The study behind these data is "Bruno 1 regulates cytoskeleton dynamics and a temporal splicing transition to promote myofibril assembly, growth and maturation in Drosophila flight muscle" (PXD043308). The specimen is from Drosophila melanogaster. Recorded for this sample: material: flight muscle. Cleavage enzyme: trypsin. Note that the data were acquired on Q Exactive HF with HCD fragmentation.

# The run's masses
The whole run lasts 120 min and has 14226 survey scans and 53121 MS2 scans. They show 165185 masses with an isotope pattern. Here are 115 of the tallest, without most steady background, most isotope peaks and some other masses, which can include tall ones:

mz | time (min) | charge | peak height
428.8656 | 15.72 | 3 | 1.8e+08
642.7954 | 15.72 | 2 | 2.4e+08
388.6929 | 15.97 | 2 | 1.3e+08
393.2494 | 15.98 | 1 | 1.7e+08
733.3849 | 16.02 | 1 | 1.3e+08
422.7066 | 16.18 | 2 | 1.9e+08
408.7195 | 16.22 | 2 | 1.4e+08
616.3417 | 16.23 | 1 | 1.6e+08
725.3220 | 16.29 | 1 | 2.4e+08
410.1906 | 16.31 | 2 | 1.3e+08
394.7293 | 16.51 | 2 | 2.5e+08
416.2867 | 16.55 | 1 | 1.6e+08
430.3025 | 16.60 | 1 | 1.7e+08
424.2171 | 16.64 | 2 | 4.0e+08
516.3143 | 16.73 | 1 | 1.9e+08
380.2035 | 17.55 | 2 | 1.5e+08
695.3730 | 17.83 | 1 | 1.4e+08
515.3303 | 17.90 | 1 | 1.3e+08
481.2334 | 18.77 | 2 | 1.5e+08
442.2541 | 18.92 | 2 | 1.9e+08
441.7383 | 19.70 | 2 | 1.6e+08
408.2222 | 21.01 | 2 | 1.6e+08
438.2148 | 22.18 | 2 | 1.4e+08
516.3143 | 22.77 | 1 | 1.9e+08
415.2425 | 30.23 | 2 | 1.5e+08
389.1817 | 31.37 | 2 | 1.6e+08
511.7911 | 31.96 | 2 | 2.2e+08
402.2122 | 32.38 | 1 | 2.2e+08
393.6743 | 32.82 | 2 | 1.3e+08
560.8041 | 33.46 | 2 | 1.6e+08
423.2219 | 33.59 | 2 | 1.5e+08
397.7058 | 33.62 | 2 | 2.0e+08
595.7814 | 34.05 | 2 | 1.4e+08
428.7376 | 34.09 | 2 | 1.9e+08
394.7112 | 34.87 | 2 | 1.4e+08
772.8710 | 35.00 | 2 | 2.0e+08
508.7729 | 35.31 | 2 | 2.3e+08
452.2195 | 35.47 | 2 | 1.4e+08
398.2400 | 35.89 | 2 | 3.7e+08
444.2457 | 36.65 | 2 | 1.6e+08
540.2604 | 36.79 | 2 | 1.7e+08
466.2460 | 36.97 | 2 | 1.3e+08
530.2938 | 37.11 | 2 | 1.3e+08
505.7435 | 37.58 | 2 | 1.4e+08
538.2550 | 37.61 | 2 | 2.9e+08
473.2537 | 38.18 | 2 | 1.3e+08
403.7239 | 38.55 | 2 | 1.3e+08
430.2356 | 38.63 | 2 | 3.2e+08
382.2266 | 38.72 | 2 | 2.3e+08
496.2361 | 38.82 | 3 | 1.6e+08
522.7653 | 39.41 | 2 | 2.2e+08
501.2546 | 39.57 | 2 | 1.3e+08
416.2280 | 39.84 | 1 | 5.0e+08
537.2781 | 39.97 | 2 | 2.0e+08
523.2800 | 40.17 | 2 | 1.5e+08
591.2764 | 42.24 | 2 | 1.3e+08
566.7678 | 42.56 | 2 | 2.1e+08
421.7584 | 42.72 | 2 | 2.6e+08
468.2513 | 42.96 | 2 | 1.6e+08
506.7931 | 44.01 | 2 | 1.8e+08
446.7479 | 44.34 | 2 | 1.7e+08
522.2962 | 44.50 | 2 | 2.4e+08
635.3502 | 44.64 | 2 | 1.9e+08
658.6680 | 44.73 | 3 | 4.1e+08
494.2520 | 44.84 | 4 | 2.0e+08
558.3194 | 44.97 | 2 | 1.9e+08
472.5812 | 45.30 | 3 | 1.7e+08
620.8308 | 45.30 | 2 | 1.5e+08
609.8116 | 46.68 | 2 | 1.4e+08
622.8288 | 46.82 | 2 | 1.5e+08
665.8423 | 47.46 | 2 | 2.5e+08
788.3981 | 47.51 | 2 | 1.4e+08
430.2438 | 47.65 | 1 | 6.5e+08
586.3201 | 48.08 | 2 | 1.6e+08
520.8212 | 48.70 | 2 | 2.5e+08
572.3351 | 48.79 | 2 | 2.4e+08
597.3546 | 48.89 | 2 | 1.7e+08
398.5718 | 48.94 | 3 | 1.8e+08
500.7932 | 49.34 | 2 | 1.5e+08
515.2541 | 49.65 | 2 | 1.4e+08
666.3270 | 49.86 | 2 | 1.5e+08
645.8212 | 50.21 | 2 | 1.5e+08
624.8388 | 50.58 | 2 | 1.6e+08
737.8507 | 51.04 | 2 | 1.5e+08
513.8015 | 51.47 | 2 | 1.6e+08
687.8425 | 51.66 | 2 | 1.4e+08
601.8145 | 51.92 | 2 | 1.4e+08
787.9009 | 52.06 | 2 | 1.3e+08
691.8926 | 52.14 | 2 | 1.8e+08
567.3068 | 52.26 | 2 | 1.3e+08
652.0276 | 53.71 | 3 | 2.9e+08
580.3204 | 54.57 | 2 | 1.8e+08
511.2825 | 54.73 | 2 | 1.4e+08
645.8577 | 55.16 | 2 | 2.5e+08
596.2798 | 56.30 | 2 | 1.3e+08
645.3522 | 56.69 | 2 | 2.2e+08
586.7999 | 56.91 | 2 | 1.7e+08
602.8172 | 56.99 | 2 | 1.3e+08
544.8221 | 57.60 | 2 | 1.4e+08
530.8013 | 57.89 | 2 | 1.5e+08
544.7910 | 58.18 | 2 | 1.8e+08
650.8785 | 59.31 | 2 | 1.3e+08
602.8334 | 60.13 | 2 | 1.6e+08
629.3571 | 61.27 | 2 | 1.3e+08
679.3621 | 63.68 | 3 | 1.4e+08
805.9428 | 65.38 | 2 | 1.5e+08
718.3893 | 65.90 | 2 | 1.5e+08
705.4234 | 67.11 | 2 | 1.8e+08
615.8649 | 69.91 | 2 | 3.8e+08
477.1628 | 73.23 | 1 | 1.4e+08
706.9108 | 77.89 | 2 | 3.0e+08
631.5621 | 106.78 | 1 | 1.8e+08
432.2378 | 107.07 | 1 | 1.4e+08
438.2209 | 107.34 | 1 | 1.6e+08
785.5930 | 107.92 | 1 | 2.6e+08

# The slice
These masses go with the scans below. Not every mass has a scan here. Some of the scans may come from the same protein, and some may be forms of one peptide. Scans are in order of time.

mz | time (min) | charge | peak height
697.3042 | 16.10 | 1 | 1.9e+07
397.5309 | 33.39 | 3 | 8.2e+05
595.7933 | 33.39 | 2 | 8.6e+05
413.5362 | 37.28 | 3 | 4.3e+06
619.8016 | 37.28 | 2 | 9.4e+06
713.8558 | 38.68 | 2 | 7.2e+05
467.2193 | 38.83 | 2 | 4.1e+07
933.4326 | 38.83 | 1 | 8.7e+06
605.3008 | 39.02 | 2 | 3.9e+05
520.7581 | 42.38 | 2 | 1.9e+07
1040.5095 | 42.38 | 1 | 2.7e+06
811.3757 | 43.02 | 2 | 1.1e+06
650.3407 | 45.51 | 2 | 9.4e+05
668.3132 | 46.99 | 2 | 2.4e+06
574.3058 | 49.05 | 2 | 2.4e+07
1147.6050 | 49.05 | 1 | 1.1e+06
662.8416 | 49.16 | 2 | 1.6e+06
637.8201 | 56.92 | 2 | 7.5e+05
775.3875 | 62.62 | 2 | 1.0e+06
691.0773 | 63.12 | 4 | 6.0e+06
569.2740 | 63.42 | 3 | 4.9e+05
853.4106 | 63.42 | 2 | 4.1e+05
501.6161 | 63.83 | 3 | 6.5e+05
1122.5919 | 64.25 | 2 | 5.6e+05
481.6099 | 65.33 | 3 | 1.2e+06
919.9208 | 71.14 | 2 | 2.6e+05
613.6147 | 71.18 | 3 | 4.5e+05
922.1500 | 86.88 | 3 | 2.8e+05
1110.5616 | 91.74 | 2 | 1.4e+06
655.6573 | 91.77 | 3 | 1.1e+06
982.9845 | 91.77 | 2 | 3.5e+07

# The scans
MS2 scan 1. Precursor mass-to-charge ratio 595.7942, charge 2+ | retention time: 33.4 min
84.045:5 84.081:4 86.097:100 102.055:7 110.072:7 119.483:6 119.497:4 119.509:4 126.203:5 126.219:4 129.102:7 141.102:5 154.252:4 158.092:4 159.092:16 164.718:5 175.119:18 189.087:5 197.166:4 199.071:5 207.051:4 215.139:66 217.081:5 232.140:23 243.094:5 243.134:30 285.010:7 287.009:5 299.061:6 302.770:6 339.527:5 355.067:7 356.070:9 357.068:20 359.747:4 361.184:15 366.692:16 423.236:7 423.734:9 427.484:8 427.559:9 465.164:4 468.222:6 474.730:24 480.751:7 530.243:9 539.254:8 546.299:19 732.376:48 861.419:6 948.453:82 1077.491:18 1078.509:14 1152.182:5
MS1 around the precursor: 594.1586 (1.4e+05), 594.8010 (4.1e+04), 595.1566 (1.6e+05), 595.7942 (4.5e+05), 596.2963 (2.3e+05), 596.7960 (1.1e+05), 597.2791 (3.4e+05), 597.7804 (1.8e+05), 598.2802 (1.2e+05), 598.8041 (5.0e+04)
First choice: IESEWK(cam)EGR (favoured, 75%)
Source protein: ATP synthase subunit b, mitochondrial (ATPsynB, Q94516), if the peptide is right
Peak identities: 175.119: y1+ +R, 232.140: y2+ +G, 361.184: y3+ +E, 546.299: y4+ +K(cam), 732.376: y5+ +W, 366.692: y5++, 861.419: y6+ +E, 948.453: y7+ +S, 474.730: y7++, 1077.491: y8+ +E, 539.254: y8++, 243.134: b2+ +IE, 158.092: y1-NH3+, 530.243: y8-H2O++, 215.139: a2+, 189.087: internal ES-CO, 199.071: internal ES-H2O, 217.081: internal ES, 84.045: E-H2O immonium, 86.097: L/I immonium, 102.055: E immonium, 159.092: W immonium

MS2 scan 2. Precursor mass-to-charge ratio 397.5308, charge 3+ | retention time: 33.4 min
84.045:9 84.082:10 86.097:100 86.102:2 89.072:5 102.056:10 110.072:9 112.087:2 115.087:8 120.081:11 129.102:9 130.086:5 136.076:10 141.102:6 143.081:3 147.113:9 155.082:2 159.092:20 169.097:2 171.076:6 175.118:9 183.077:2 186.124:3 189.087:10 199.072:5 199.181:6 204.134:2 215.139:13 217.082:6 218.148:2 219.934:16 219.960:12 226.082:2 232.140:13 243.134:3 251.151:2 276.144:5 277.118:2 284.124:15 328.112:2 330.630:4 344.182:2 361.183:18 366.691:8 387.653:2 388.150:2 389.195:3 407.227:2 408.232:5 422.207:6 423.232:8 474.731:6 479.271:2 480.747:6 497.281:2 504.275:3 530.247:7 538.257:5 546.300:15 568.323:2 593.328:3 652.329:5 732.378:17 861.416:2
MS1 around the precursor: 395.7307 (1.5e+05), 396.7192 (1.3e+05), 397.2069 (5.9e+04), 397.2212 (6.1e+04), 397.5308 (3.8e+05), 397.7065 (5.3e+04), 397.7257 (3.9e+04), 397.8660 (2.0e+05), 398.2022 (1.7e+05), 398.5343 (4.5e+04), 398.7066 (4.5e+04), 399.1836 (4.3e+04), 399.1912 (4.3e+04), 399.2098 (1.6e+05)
First choice: IESEWK(cam)EGR (favoured, 75%)
Source protein: ATP synthase subunit b, mitochondrial (ATPsynB, Q94516), if the peptide is right
Peak identities: 175.118: y1+ +R, 232.140: y2+ +G, 361.183: y3+ +E, 546.300: y4+ +K(cam), 732.378: y5+ +W, 366.691: y5++, 861.416: y6+ +E, 474.731: y7++ +S, 243.134: b2+ +IE, 422.207: y6-H2O++, 530.247: y8-H2O++, 215.139: a2+, 189.087: internal ES-CO, 199.072: internal ES-H2O, 217.082: internal ES, 84.045: E-H2O immonium, 86.097: L/I immonium, 102.056: E immonium, 112.087: R-NH3 immonium, 159.092: W immonium

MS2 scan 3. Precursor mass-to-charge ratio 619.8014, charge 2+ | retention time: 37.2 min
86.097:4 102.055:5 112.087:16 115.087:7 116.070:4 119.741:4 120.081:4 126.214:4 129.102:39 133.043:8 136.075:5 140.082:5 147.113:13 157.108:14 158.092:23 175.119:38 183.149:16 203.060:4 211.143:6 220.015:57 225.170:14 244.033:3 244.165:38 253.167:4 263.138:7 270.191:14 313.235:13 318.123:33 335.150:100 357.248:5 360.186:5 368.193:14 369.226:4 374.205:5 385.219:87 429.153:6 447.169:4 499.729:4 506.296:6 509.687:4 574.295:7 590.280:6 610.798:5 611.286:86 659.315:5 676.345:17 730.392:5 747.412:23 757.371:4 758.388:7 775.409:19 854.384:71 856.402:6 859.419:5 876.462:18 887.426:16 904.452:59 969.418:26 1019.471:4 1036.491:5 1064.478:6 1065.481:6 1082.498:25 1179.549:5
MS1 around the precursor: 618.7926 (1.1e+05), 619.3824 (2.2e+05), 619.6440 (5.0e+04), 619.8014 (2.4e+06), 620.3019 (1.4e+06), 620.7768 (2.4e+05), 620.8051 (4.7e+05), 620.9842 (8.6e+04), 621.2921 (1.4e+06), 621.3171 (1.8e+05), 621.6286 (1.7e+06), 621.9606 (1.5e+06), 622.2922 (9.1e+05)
First choice: RLDYQVEC(cam)R (secure, 99%)
Source protein: ATP synthase subunit b, mitochondrial (ATPsynB, Q94516)
Peak identities: 175.119: y1+ +R, 335.150: y2+ +C(cam), 854.384: y6+, 969.418: y7+ +D, 1082.498: y8+ +L, 270.191: b2+ +RL, 385.219: b3+ +D, 676.345: b5+ +YQ, 775.409: b6+ +V, 904.452: b7+ +E, 1064.478: b8+ +C(cam), 157.108: y1-H2O+, 158.092: y1-NH3+, 318.123: y2-NH3+, 447.169: y3-NH3+, 1065.481: y8-NH3+, 253.167: b2-NH3+, 368.193: b3-NH3+, 659.315: b5-NH3+, 758.388: b6-NH3+, 887.426: b7-NH3+, 747.412: a6+, 876.462: a7+, 1036.491: a8+, 610.798: prec-H2O++, 611.286: prec-NH3++, 86.097: L/I immonium, 102.055: E immonium, 112.087: R-NH3 immonium, 133.043: C(cam) immonium, 136.075: Y immonium

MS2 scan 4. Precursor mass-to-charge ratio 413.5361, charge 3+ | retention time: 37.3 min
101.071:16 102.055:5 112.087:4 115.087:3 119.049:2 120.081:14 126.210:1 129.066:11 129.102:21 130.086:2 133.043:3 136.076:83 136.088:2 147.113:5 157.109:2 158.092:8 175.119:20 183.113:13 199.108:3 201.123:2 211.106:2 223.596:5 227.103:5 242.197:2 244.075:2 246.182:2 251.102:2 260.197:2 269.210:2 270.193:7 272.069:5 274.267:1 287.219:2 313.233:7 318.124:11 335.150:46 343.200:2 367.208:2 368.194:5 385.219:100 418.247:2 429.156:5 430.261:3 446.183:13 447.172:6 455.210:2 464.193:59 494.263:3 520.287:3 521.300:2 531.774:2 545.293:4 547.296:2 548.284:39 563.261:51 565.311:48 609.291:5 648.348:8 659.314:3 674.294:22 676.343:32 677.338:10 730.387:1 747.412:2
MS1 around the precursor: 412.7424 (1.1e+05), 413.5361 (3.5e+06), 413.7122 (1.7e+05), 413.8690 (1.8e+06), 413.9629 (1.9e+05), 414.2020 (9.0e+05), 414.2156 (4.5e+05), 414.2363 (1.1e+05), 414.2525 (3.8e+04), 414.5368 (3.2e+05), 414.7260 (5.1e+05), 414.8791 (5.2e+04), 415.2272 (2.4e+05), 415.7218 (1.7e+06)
Same neutral mass as scan 3, in a different charge state and at about the same time. Shared peaks include that scan's b2+, b3+, b5+, y1+ and y2+.
First choice: RLDYQVEC(cam)R (secure, 99%)
Source protein: ATP synthase subunit b, mitochondrial (ATPsynB, Q94516)
Peak identities: 175.119: y1+ +R, 335.150: y2+ +C(cam), 464.193: y3+ +E, 563.261: y4+ +V, 270.193: b2+ +RL, 385.219: b3+ +D, 548.284: b4+ +Y, 676.343: b5+ +Q, 157.109: y1-H2O+, 158.092: y1-NH3+, 318.124: y2-NH3+, 446.183: y3-H2O+, 223.596: y3-H2O++, 674.294: y5-NH3+, 367.208: b3-H2O+, 368.194: b3-NH3+, 659.314: b5-NH3+, 242.197: a2+, 520.287: a4+, 648.348: a5+, 101.071: Q immonium, 102.055: E immonium, 112.087: R-NH3 immonium, 133.043: C(cam) immonium, 136.076: Y immonium

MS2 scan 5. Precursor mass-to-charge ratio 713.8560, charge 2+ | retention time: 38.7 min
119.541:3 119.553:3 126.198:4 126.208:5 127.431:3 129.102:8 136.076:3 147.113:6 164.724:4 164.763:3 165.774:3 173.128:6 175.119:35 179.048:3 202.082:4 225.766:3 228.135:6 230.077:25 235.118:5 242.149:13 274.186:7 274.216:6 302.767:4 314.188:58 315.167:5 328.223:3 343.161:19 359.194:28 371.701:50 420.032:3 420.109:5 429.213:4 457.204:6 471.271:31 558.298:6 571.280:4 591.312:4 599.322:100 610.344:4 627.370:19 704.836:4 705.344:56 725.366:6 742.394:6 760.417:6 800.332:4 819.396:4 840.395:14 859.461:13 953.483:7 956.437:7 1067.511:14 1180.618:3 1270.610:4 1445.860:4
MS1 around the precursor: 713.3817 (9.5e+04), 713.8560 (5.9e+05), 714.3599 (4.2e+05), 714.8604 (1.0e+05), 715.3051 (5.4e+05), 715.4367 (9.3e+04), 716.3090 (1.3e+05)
First choice: NDLNLDDRPQAR (secure, 99%)
Source protein: LD23292p (Mcr, Q9VLT3)
Peak identities: 175.119: y1+ +R, 471.271: y4+ +PQA, 627.370: y5+ +R, 742.394: y6+ +D, 371.701: y6++, 429.213: y7++ +D, 599.322: y10++ +LNL, 230.077: b2+ +ND, 343.161: b3+ +L, 457.204: b4+ +N, 800.332: b7+ +LDD, 956.437: b8+ +R, 610.344: y5-NH3+, 725.366: y6-NH3+, 840.395: y7-NH3+, 953.483: y8-NH3+, 1067.511: y9-NH3+, 1180.618: y10-NH3+, 202.082: a2+, 315.167: a3+, 705.344: prec-NH3++, 228.135: internal LN

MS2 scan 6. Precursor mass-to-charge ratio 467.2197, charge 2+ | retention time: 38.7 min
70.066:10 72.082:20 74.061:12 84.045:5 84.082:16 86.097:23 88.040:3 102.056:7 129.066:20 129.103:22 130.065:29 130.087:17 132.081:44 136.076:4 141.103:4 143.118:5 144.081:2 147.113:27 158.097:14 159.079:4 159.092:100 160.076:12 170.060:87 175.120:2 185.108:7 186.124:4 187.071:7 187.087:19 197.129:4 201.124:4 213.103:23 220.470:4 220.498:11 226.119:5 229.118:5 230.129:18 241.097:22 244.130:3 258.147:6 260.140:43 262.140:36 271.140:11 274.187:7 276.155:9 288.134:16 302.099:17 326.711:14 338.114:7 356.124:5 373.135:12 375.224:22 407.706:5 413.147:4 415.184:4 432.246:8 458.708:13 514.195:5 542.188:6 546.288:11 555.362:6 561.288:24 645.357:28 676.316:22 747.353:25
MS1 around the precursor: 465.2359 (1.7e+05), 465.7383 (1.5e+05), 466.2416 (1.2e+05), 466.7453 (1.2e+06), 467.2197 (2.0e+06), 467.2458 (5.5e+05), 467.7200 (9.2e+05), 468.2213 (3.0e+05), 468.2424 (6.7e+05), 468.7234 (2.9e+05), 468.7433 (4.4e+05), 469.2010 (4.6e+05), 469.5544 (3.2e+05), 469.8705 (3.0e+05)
First choice: WADGEIDK (secure, 99%)
Source protein: ATP synthase subunit b, mitochondrial (ATPsynB, Q94516)
Peak identities: 147.113: y1+ +K, 262.140: y2+ +D, 375.224: y3+ +I, 561.288: y5+ +GE, 676.316: y6+ +D, 747.353: y7+ +A, 129.103: y1-H2O+, 130.087: y1-NH3+, 244.130: y2-H2O+, 230.129: a2+, 458.708: prec-NH3++, 302.099: internal DGE, 373.135: internal ADGE, 415.184: internal DGEI, 84.045: E-H2O immonium, 84.082: K-NH3 immonium, 86.097: L/I immonium, 88.040: D immonium, 102.056: E immonium, 159.092: W immonium

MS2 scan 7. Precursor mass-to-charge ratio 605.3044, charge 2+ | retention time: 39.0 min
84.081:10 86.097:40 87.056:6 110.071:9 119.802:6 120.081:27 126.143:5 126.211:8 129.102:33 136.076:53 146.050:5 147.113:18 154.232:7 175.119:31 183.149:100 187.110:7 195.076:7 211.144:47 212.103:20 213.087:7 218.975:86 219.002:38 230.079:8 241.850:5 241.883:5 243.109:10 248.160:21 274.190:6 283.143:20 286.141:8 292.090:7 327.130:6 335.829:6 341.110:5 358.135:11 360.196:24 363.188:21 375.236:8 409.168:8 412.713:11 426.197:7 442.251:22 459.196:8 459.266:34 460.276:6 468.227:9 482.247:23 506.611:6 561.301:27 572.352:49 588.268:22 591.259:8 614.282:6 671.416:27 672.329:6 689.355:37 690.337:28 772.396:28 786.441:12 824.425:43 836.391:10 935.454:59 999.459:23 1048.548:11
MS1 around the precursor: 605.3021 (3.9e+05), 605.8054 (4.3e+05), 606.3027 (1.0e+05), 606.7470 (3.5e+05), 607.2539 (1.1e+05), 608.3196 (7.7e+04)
First choice: PLYM(ox)QGETVR (secure, 99%)
Source protein: LD23292p (Mcr, Q9VLT3)
Peak identities: 175.119: y1+ +R, 274.190: y2+ +V, 375.236: y3+ +T, 561.301: y5+ +GE, 689.355: y6+ +Q, 836.391: y7+ +M(ox), 999.459: y8+ +Y, 211.144: b2+ +PL, 672.329: y6-NH3+, 772.396: y7-CH4SO+, 935.454: y8-CH4SO+, 1048.548: y9-CH4SO+, 183.149: a2+, 86.097: L/I immonium, 136.076: Y immonium

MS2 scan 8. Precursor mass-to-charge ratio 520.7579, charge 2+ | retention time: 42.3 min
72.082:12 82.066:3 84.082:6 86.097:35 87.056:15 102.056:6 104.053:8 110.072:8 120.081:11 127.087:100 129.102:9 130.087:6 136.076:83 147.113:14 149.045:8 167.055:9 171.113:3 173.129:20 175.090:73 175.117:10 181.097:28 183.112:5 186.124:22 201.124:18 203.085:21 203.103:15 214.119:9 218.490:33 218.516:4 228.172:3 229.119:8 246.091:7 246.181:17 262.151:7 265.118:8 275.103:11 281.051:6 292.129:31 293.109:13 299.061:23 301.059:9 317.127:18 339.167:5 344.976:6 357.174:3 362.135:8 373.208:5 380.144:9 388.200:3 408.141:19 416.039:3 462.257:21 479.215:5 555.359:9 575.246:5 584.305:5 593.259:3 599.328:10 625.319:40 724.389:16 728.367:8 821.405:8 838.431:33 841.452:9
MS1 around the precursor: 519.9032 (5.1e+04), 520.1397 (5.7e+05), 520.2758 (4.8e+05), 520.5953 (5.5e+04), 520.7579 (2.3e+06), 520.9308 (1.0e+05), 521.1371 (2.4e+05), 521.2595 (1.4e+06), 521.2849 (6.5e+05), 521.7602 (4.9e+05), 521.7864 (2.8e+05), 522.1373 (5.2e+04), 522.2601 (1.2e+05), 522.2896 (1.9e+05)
First choice: AMNVYSEVK (secure, 99%)
Source protein: ATP synthase subunit b, mitochondrial (ATPsynB, Q94516)
Peak identities: 147.113: y1+ +K, 246.181: y2+ +V, 462.257: y4+ +SE, 625.319: y5+ +Y, 724.389: y6+ +V, 838.431: y7+ +N, 203.085: b2+ +AM, 317.127: b3+ +N, 129.102: y1-H2O+, 130.087: y1-NH3+, 228.172: y2-H2O+, 821.405: y7-NH3+, 175.090: a2+, 362.135: internal YSE-H2O, 380.144: internal YSE, 479.215: internal VYSE, 72.082: V immonium, 84.082: K-NH3 immonium, 87.056: N immonium, 102.056: E immonium, 104.053: M immonium, 136.076: Y immonium

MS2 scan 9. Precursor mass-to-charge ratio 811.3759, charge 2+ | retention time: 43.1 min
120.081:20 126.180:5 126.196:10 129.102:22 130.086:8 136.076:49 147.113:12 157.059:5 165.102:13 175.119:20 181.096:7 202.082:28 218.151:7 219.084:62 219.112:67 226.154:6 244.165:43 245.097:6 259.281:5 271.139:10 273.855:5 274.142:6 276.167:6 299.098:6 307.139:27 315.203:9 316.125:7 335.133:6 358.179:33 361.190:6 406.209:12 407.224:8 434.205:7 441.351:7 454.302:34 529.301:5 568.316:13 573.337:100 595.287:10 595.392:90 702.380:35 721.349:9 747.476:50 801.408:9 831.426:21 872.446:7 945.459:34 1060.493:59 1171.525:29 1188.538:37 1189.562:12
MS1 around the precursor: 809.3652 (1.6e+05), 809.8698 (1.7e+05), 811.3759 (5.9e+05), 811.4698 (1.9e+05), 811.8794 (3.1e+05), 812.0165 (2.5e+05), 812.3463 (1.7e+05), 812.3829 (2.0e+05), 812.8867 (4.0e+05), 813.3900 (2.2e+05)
First choice: VGGGYQDNEEPSLTR (secure, 99%)
Source protein: LD23292p (Mcr, Q9VLT3)
Peak identities: 175.119: y1+ +R, 276.167: y2+ +T, 573.337: y5+ +PSL, 702.380: y6+ +E, 831.426: y7+ +E, 945.459: y8+ +N, 1060.493: y9+ +D, 271.139: b4+, 434.205: b5+ +Y, 1171.525: y10-NH3+, 129.102: a2+, 406.209: a5+, 335.133: internal GGGY, 136.076: Y immonium

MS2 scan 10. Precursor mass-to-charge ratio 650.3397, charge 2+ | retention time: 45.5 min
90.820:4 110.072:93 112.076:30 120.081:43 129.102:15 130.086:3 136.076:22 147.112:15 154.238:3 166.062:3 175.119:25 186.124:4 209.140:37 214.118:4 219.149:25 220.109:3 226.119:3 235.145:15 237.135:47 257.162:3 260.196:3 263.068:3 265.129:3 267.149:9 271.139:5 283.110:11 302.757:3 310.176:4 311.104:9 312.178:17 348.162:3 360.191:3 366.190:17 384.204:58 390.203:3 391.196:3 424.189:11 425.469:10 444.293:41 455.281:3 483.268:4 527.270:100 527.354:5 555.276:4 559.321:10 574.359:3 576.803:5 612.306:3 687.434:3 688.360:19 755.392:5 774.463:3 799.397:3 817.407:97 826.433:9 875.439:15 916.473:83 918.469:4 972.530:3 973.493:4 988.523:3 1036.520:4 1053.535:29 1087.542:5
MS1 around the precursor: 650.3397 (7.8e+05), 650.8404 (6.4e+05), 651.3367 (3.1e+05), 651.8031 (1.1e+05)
First choice: FVHVEEDGIVR (secure, 99%)
Source protein: LD23292p (Mcr, Q9VLT3)
Peak identities: 175.119: y1+ +R, 444.293: y4+ +GIV, 559.321: y5+ +D, 688.360: y6+ +E, 817.407: y7+ +E, 916.473: y8+ +V, 1053.535: y9+ +H, 527.270: y9++, 576.803: y10++ +V, 384.204: b3+ +FVH, 483.268: b4+ +V, 257.162: y2-NH3+, 799.397: y7-H2O+, 366.190: b3-H2O+, 219.149: a2+, 209.140: internal VH-CO, 237.135: internal VH, 110.072: H immonium, 120.081: F immonium

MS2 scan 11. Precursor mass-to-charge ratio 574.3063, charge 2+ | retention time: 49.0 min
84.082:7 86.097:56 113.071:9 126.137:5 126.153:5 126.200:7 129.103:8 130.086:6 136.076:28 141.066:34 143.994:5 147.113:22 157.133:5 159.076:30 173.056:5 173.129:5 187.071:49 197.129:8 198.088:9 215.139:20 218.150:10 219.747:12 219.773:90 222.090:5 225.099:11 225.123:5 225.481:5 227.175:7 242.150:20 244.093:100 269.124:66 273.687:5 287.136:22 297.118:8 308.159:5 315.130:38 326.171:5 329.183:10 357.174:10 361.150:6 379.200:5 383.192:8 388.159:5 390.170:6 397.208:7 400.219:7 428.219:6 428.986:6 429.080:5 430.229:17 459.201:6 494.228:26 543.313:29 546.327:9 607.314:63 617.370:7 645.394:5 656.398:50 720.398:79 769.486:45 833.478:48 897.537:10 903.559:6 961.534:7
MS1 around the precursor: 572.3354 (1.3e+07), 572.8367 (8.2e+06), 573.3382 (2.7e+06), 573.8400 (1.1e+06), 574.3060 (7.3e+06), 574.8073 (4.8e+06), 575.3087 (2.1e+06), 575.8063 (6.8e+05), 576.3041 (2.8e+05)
First choice: ADGALLLM(ox)EAK (secure, 99%)
Source protein: ATP synthase subunit b, mitochondrial (ATPsynB, Q94516)
Peak identities: 147.113: y1+ +K, 218.150: y2+ +A, 494.228: y4+ +M(ox)E, 607.314: y5+ +L, 720.398: y6+ +L, 833.478: y7+ +L, 961.534: y9+ +GA, 187.071: b2+ +AD, 244.093: b3+ +G, 315.130: b4+ +A, 428.219: b5+ +L, 129.103: y1-H2O+, 130.086: y1-NH3+, 329.183: y3-H2O+, 430.229: y4-CH4SO+, 543.313: y5-CH4SO+, 656.398: y6-CH4SO+, 769.486: y7-CH4SO+, 897.537: y9-CH4SO+, 297.118: b4-H2O+, 159.076: a2+, 287.136: a4+, 400.219: a5+, 173.056: internal DG, 227.175: internal LL, 242.150: internal GAL, 357.174: internal DGAL, 390.170: internal LM(ox)E, 84.082: K-NH3 immonium, 86.097: L/I immonium

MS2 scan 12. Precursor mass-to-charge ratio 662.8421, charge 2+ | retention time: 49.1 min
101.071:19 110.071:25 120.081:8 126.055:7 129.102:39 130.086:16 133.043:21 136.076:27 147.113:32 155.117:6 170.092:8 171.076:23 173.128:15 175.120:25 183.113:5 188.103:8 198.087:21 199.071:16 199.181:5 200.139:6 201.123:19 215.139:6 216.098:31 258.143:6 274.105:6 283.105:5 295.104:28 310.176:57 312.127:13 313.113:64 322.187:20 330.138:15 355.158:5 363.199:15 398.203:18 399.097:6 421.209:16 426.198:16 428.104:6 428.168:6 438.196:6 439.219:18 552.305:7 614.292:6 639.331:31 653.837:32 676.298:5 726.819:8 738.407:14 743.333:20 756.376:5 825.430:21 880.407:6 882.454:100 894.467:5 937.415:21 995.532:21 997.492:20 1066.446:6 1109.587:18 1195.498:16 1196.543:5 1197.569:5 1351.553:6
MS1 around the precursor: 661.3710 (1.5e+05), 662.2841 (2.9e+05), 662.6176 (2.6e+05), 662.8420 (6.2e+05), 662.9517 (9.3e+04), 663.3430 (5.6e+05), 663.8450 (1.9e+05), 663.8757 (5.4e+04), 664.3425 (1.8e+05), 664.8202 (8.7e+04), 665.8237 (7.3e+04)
First choice: QSNLGSVSLEYK (secure, 99%)
Source protein: LD23292p (Mcr, Q9VLT3)
Peak identities: 147.113: y1+ +K, 310.176: y2+ +Y, 439.219: y3+ +E, 552.305: y4+ +L, 639.331: y5+ +S, 738.407: y6+ +V, 825.430: y7+ +S, 882.454: y8+ +G, 995.532: y9+ +L, 1109.587: y10+ +N, 216.098: b2+ +QS, 330.138: b3+ +N, 129.102: y1-H2O+, 130.086: y1-NH3+, 421.209: y3-H2O+, 198.087: b2-H2O+, 199.071: b2-NH3+, 312.127: b3-H2O+, 313.113: b3-NH3+, 426.198: b4-NH3+, 997.492: b10-H2O+, 101.071: a1+, 188.103: a2+, 653.837: prec-H2O++, 173.128: internal SL-CO, 183.113: internal SL-H2O, 201.123: internal SL, 258.143: internal LGS, 136.076: Y immonium

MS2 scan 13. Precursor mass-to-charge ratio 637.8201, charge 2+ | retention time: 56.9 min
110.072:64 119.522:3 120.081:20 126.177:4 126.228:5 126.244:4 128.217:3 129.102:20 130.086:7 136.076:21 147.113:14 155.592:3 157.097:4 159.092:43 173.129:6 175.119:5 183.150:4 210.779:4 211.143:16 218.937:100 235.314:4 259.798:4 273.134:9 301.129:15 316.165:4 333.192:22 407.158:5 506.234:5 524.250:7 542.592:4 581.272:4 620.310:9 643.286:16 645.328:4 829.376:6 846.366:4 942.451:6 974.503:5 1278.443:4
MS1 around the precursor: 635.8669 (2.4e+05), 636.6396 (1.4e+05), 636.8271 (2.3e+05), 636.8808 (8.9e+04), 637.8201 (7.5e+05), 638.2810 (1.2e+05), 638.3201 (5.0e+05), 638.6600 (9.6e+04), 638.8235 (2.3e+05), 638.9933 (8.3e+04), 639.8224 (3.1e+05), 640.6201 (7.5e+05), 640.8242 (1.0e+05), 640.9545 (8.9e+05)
First choice: HYENVWLWK (secure, 99%)
Source protein: LD23292p (Mcr, Q9VLT3)
Peak identities: 147.113: y1+ +K, 333.192: y2+ +W, 974.503: y7+, 301.129: b2+ +HY, 643.286: b5+ +ENV, 829.376: b6+ +W, 942.451: b7+ +L, 129.102: y1-H2O+, 130.086: y1-NH3+, 316.165: y2-NH3+, 273.134: a2+, 407.158: internal YEN, 110.072: H immonium, 136.076: Y immonium, 159.092: W immonium

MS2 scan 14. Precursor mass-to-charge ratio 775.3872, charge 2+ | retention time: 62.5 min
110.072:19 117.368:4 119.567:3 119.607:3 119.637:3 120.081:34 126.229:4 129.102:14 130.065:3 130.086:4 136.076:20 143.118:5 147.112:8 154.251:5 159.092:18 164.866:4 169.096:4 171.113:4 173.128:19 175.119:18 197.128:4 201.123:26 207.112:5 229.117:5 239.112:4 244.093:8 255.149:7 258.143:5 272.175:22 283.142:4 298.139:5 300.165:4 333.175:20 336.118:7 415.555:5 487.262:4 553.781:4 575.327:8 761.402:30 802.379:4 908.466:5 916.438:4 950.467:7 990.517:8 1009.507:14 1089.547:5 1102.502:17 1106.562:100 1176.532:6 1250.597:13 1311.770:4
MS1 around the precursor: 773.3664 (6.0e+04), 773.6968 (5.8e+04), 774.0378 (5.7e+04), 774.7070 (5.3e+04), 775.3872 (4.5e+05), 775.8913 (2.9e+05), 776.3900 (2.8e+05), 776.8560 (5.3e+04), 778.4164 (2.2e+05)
First choice: LSDQPTFGEWTIR (secure, 99%)
Source protein: LD23292p (Mcr, Q9VLT3)
Peak identities: 175.119: y1+ +R, 575.327: y4+ +WTI, 761.402: y6+ +GE, 908.466: y7+ +F, 1009.507: y8+ +T, 1106.562: y9+ +P, 553.781: y9++, 201.123: b2+ +LS, 1089.547: y9-NH3+, 298.139: b3-H2O+, 173.128: a2+, 244.093: internal DQ, 120.081: F immonium, 159.092: W immonium
Likely co-fragmented peptide: YDGIWNWESPQR, 2+, precursor 775.86. Ions: 336.118: b3+, 487.262: y4+, 802.379: y6+, 1102.502: y8+

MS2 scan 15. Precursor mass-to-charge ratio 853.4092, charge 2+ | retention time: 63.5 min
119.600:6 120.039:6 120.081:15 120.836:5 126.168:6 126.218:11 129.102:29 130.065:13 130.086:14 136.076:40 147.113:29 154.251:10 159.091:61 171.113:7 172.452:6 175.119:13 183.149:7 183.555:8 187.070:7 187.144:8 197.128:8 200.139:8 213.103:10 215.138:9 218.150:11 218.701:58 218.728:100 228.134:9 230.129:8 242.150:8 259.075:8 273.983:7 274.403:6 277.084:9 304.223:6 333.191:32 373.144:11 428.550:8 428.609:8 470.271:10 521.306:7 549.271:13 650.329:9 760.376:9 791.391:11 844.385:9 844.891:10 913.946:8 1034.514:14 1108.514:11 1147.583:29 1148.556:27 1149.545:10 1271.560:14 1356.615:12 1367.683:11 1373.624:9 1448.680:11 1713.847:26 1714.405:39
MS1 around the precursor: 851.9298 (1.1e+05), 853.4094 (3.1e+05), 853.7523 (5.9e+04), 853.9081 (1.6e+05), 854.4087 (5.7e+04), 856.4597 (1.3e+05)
Compared with scan 6, this peptide measures about 772.38 Da heavier. Shared peaks include that scan's y1+. Moved by the same mass: that scan's y2+ to 1034.514 (y8+ here), y3+ to 1147.583 (y9+ here), y6+ to 1448.680 (y12+ here).
First choice: WADGEIDKIESEWK (secure, 99%)
Source protein: ATP synthase subunit b, mitochondrial (ATPsynB, Q94516)
Peak identities: 147.113: y1+ +K, 333.191: y2+ +W, 549.271: y4+ +SE, 791.391: y6+ +IE, 1034.514: y8+ +DK, 1147.583: y9+ +I, 1448.680: y12+ +DGE, 760.376: y13++ +A, 373.144: b3+ +WAD, 1373.624: b12+, 129.102: y1-H2O+, 130.086: y1-NH3+, 1356.615: b12-NH3+, 230.129: a2+, 844.385: prec-H2O++, 844.891: prec-NH3++, 159.091: W immonium

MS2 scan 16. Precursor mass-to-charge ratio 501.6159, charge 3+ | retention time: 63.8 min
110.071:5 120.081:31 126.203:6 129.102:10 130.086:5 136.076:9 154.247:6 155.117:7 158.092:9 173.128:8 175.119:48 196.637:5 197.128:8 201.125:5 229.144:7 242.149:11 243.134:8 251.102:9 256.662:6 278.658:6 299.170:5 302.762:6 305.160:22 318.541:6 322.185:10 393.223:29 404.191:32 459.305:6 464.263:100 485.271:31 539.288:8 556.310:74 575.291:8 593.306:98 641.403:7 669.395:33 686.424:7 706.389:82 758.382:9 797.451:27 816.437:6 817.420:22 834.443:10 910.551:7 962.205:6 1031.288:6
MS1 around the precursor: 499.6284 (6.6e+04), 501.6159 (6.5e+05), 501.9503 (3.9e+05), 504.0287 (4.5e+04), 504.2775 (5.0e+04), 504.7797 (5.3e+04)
First choice: KENIALQLEAAFR (secure, 99%)
Source protein: ATP synthase subunit b, mitochondrial (ATPsynB, Q94516)
Peak identities: 175.119: y1+ +R, 322.185: y2+ +F, 393.223: y3+ +A, 464.263: y4+ +A, 593.306: y5+ +E, 706.389: y6+ +L, 834.443: y7+ +Q, 485.271: b4+, 556.310: b5+ +A, 278.658: b5++, 669.395: b6+ +L, 797.451: b7+ +Q, 158.092: y1-NH3+, 305.160: y2-NH3+, 575.291: y5-H2O+, 816.437: y7-H2O+, 817.420: y7-NH3+, 539.288: b5-NH3+, 242.149: internal LQ, 243.134: internal LE, 299.170: internal NIA, 120.081: F immonium

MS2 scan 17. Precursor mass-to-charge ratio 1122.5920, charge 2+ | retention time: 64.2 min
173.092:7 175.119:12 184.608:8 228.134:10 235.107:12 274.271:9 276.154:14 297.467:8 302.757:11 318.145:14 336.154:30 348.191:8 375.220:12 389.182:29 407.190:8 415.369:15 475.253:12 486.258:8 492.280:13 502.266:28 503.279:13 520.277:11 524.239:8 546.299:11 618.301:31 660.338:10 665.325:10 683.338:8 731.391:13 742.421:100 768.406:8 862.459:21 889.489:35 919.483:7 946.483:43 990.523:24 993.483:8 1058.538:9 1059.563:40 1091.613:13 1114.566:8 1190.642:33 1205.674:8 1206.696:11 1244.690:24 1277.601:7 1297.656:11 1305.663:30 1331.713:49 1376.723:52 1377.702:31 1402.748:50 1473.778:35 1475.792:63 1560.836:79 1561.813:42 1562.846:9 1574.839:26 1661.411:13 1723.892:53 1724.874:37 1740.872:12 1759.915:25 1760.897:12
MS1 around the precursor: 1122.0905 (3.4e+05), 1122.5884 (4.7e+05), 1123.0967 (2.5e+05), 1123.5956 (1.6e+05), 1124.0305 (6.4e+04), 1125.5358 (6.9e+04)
First choice: INQQGQVVADSLTFPVNGISR as its M+1 isotope (secure, 98%)
Source protein: LD23292p (Mcr, Q9VLT3)
Peak identities: 175.119: y1+ +R, 546.299: y5+, 742.421: y7+ +PV, 889.489: y8+ +F, 990.523: y9+ +T, 1190.642: y11+ +SL, 1305.663: y12+ +D, 1376.723: y13+ +A, 1475.792: y14+ +V, 1574.839: y15+ +V, 1759.915: y17+ +GQ, 228.134: b2+ +IN, 768.406: b7+, 524.239: b5-NH3+

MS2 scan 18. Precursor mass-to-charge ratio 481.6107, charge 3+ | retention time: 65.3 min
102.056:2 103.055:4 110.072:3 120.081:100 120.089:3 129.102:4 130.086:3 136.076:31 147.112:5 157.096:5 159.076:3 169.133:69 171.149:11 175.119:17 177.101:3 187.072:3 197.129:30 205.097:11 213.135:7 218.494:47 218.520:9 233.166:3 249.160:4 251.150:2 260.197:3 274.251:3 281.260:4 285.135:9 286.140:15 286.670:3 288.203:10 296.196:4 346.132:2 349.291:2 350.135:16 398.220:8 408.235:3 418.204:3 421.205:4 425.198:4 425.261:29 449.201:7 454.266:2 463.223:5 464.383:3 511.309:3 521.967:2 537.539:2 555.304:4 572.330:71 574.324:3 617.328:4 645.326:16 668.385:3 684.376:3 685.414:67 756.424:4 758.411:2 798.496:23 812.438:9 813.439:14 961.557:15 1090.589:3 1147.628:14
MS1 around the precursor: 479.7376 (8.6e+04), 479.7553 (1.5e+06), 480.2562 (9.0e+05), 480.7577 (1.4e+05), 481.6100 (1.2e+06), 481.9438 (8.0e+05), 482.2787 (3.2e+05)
First choice: PVVGEYIIFHIR (secure, 99%)
Source protein: LD23292p (Mcr, Q9VLT3)
Peak identities: 175.119: y1+ +R, 288.203: y2+ +I, 425.261: y3+ +H, 213.135: y3++, 572.330: y4+ +F, 286.670: y4++, 685.414: y5+ +I, 798.496: y6+ +I, 961.557: y7+ +Y, 1090.589: y8+ +E, 1147.628: y9+ +G, 574.324: y9++, 197.129: b2+ +PV, 296.196: b3+ +V, 645.326: b6+ +GEY, 758.411: b7+ +I, 408.235: y3-NH3+, 555.304: y4-NH3+, 668.385: y5-NH3+, 169.133: a2+, 617.328: a6+, 129.102: internal VG-CO, 157.096: internal VG, 159.076: internal GE-CO, 187.072: internal GE, 251.150: internal HI, 285.135: internal FH, 286.140: internal VGE, 350.135: internal GEY, 398.220: internal IFH, 449.201: internal VGEY, 102.056: E immonium, 110.072: H immonium, 120.081: F immonium, 136.076: Y immonium

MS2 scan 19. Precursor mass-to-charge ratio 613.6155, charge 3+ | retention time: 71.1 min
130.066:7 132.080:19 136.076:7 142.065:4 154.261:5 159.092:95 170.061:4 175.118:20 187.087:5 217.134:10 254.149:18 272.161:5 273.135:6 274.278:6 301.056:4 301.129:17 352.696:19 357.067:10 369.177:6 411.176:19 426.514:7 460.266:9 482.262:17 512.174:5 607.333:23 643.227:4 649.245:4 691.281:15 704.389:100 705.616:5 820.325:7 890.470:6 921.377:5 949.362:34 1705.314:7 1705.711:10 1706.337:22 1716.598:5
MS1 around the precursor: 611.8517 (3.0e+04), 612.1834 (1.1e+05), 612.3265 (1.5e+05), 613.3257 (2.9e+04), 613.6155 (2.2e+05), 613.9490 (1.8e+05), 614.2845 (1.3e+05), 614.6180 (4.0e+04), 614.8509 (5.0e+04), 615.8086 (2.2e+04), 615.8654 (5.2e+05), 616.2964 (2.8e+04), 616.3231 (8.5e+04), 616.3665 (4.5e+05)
First choice: HYQFDEEWPFWVR (secure, 99%)
Source protein: LD23292p (Mcr, Q9VLT3)
Peak identities: 175.118: y1+ +R, 460.266: y3+ +WV, 607.333: y4+ +F, 704.389: y5+ +P, 352.696: y5++, 890.470: y6+ +W, 301.129: b2+ +HY, 691.281: b5+ +QFD, 820.325: b6+ +E, 949.362: b7+ +E, 142.065: b2-H2O++, 411.176: b3-H2O+, 273.135: a2+, 921.377: a7+, 136.076: Y immonium, 159.092: W immonium

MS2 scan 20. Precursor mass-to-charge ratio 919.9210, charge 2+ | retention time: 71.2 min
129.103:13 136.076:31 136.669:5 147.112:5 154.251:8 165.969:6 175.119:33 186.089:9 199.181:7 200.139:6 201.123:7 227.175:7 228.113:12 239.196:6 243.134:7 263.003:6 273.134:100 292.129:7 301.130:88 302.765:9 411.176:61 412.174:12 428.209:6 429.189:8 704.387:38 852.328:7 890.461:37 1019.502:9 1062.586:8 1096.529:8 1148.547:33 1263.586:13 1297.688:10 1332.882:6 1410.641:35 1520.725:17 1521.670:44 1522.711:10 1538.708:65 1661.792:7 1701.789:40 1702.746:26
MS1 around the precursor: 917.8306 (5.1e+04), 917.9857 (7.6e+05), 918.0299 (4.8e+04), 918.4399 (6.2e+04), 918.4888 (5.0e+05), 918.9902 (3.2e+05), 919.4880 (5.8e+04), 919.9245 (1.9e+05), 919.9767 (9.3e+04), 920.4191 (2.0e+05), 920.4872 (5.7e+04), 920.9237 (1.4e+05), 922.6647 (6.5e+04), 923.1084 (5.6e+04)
Same neutral mass as scan 19, at another charge and at about the same time. Recurring here: scan 19's b2+, y1+, y5+ and y6+.
First choice: HYQFDEEWPFWVR (secure, 99%)
Source protein: LD23292p (Mcr, Q9VLT3)
Peak identities: 175.119: y1+ +R, 704.387: y5+, 890.461: y6+ +W, 1019.502: y7+ +E, 1148.547: y8+ +E, 1263.586: y9+ +D, 1410.641: y10+ +F, 1538.708: y11+ +Q, 1701.789: y12+ +Y, 301.130: b2+ +HY, 429.189: b3+ +Q, 1520.725: y11-H2O+, 1521.670: y11-NH3+, 411.176: b3-H2O+, 273.134: a2+, 292.129: internal YQ, 136.076: Y immonium

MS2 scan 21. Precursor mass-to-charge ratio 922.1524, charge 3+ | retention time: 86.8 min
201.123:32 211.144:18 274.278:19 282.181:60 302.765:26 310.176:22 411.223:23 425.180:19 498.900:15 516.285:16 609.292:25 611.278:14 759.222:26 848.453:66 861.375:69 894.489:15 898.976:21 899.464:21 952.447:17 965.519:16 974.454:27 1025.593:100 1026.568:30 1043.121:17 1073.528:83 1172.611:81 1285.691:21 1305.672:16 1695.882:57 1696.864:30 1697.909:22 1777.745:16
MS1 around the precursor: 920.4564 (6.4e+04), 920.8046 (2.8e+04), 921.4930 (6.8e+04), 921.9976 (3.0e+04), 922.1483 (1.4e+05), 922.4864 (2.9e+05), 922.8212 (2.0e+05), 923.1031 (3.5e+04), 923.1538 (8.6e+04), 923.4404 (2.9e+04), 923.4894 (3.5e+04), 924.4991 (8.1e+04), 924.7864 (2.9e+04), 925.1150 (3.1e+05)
First choice: VTVFNYMITPIEAIVVLHDSPDYK (probable, 90%)
Source protein: LD23292p (Mcr, Q9VLT3)
Peak identities: 310.176: y2+ +YK, 609.292: y5+ +SPD, 861.375: y7+ +HD, 974.454: y8+ +L, 1073.528: y9+ +V, 1172.611: y10+ +V, 1285.691: y11+ +I, 1695.882: y15+, 848.453: y15++, 898.976: y16++ +T, 201.123: b2+ +VT, 282.181: b3-H2O+, 211.144: internal PI, 411.223: internal PIEA, 425.180: internal FNY

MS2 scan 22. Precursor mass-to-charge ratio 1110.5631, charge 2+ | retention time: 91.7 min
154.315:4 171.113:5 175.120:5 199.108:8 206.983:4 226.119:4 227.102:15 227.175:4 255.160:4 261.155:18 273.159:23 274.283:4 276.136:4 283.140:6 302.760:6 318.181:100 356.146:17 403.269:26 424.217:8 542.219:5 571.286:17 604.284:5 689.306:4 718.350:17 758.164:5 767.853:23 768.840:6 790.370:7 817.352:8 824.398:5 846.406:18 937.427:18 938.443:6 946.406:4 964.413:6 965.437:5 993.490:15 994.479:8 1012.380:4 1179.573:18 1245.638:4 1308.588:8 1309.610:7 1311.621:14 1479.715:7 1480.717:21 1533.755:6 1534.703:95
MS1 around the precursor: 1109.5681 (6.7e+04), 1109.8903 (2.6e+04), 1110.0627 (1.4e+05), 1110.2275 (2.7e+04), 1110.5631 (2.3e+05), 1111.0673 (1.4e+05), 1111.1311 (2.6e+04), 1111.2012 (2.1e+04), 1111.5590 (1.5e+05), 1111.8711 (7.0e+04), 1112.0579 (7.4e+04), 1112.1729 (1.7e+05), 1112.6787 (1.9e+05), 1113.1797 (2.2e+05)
First choice: VRLGFLPEEWFQFFYNK (secure, 99%)
Source protein: ATP synthase subunit b, mitochondrial (ATPsynB, Q94516)
Peak identities: 261.155: y2+ +NK, 424.217: y3+ +Y, 571.286: y4+ +F, 718.350: y5+ +F, 846.406: y6+ +Q, 993.490: y7+ +F, 1179.573: y8+ +W, 1308.588: y9+ +E, 1534.703: y11+ +PE, 767.853: y11++, 824.398: y12++ +L, 318.181: internal LGF, 356.146: internal PEE, 817.352: internal PEEWFQ

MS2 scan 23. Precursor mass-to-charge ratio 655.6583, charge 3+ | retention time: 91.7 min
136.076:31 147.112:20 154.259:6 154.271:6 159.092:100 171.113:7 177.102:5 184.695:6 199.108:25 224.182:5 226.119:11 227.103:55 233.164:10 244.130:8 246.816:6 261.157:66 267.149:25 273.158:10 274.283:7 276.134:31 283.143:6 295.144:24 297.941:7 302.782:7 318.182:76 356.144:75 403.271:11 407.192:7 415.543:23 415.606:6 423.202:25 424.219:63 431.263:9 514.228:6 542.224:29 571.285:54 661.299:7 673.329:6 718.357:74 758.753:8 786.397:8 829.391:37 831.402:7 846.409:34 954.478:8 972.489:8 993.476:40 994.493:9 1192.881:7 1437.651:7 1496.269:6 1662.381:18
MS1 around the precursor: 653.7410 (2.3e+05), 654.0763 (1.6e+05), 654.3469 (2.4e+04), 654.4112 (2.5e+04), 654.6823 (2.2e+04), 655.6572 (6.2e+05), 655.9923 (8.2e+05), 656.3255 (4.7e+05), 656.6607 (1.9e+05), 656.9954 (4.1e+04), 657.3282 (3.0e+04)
Relative to scan 22, this peptide measures about 255.16 Da lighter. The peaks in common include that scan's y2+, y3+, y4+, y5+, y6+ and y7+.
First choice: LGFLPEEWFQFFYNK (secure, 99%)
Source protein: ATP synthase subunit b, mitochondrial (ATPsynB, Q94516)
Peak identities: 147.112: y1+ +K, 261.157: y2+ +N, 424.219: y3+ +Y, 571.285: y4+ +F, 718.357: y5+ +F, 846.409: y6+ +Q, 993.476: y7+ +F, 1437.651: y10+ +EEW, 171.113: b2+ +LG, 318.182: b3+ +F, 431.263: b4+ +L, 786.397: b7+ +PEE, 972.489: b8+ +W, 244.130: y2-NH3+, 407.192: y3-NH3+, 829.391: y6-NH3+, 954.478: b8-H2O+, 403.271: a4+, 199.108: internal PE-CO, 227.103: internal PE, 267.149: internal FF-CO, 276.134: internal FQ, 295.144: internal FF, 356.144: internal PEE, 423.202: internal FQF, 542.224: internal PEEW, 136.076: Y immonium, 159.092: W immonium

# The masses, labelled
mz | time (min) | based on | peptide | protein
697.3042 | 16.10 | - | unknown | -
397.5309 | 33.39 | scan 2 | IESEWK(cam)EGR (uncertain) | ATPsynB, if the peptide is right
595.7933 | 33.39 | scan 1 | IESEWK(cam)EGR (uncertain) | ATPsynB, if the peptide is right
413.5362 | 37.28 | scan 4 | RLDYQVEC(cam)R | ATPsynB
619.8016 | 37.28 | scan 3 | RLDYQVEC(cam)R | ATPsynB
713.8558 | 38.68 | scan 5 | NDLNLDDRPQAR | Mcr
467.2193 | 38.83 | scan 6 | WADGEIDK | ATPsynB
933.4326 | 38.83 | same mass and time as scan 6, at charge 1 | WADGEIDK | ATPsynB
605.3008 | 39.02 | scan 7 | PLYM(ox)QGETVR | Mcr
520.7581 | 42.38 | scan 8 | AMNVYSEVK | ATPsynB
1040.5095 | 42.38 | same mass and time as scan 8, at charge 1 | AMNVYSEVK | ATPsynB
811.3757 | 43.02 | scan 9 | VGGGYQDNEEPSLTR | Mcr
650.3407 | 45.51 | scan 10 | FVHVEEDGIVR | Mcr
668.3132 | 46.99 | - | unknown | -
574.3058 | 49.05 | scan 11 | ADGALLLM(ox)EAK | ATPsynB
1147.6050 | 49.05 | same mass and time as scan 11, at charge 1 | ADGALLLM(ox)EAK | ATPsynB
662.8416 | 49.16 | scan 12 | QSNLGSVSLEYK | Mcr
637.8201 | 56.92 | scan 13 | HYENVWLWK | Mcr
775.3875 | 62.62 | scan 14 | LSDQPTFGEWTIR | Mcr
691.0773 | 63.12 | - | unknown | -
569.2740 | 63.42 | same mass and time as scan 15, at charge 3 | WADGEIDKIESEWK | ATPsynB
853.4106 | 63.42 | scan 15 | WADGEIDKIESEWK | ATPsynB
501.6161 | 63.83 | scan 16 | KENIALQLEAAFR | ATPsynB
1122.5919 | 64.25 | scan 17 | INQQGQVVADSLTFPVNGISR as its M+1 isotope | Mcr
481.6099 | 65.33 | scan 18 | PVVGEYIIFHIR | Mcr
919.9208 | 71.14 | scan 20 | HYQFDEEWPFWVR | Mcr
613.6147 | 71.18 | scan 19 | HYQFDEEWPFWVR | Mcr
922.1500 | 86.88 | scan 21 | VTVFNYMITPIEAIVVLHDSPDYK | Mcr
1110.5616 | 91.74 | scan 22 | VRLGFLPEEWFQFFYNK | ATPsynB
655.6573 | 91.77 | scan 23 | LGFLPEEWFQFFYNK | ATPsynB
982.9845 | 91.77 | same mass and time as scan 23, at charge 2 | LGFLPEEWFQFFYNK | ATPsynB

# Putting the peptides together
- Scans 3, 4, 6, 8, 11, 15, 16, 22 and 23: 8 peptides of ATP synthase subunit b, mitochondrial (ATPsynB, Q94516). These scans cover residues 44-60, 113-126, 150-173, 176-184 and 186-194 of its 243 residues. Scans 1 and 2 may belong here too.
- Scans 5, 7, 9, 10, 12, 13, 14, 17, 18, 19, 20 and 21: 11 peptides of LD23292p (Mcr, Q9VLT3). These scans cover residues 96-110, 239-248, 284-308, 444-456, 616-627, 676-687, 739-759, 935-943 and 1014-1048 of its 1760 residues.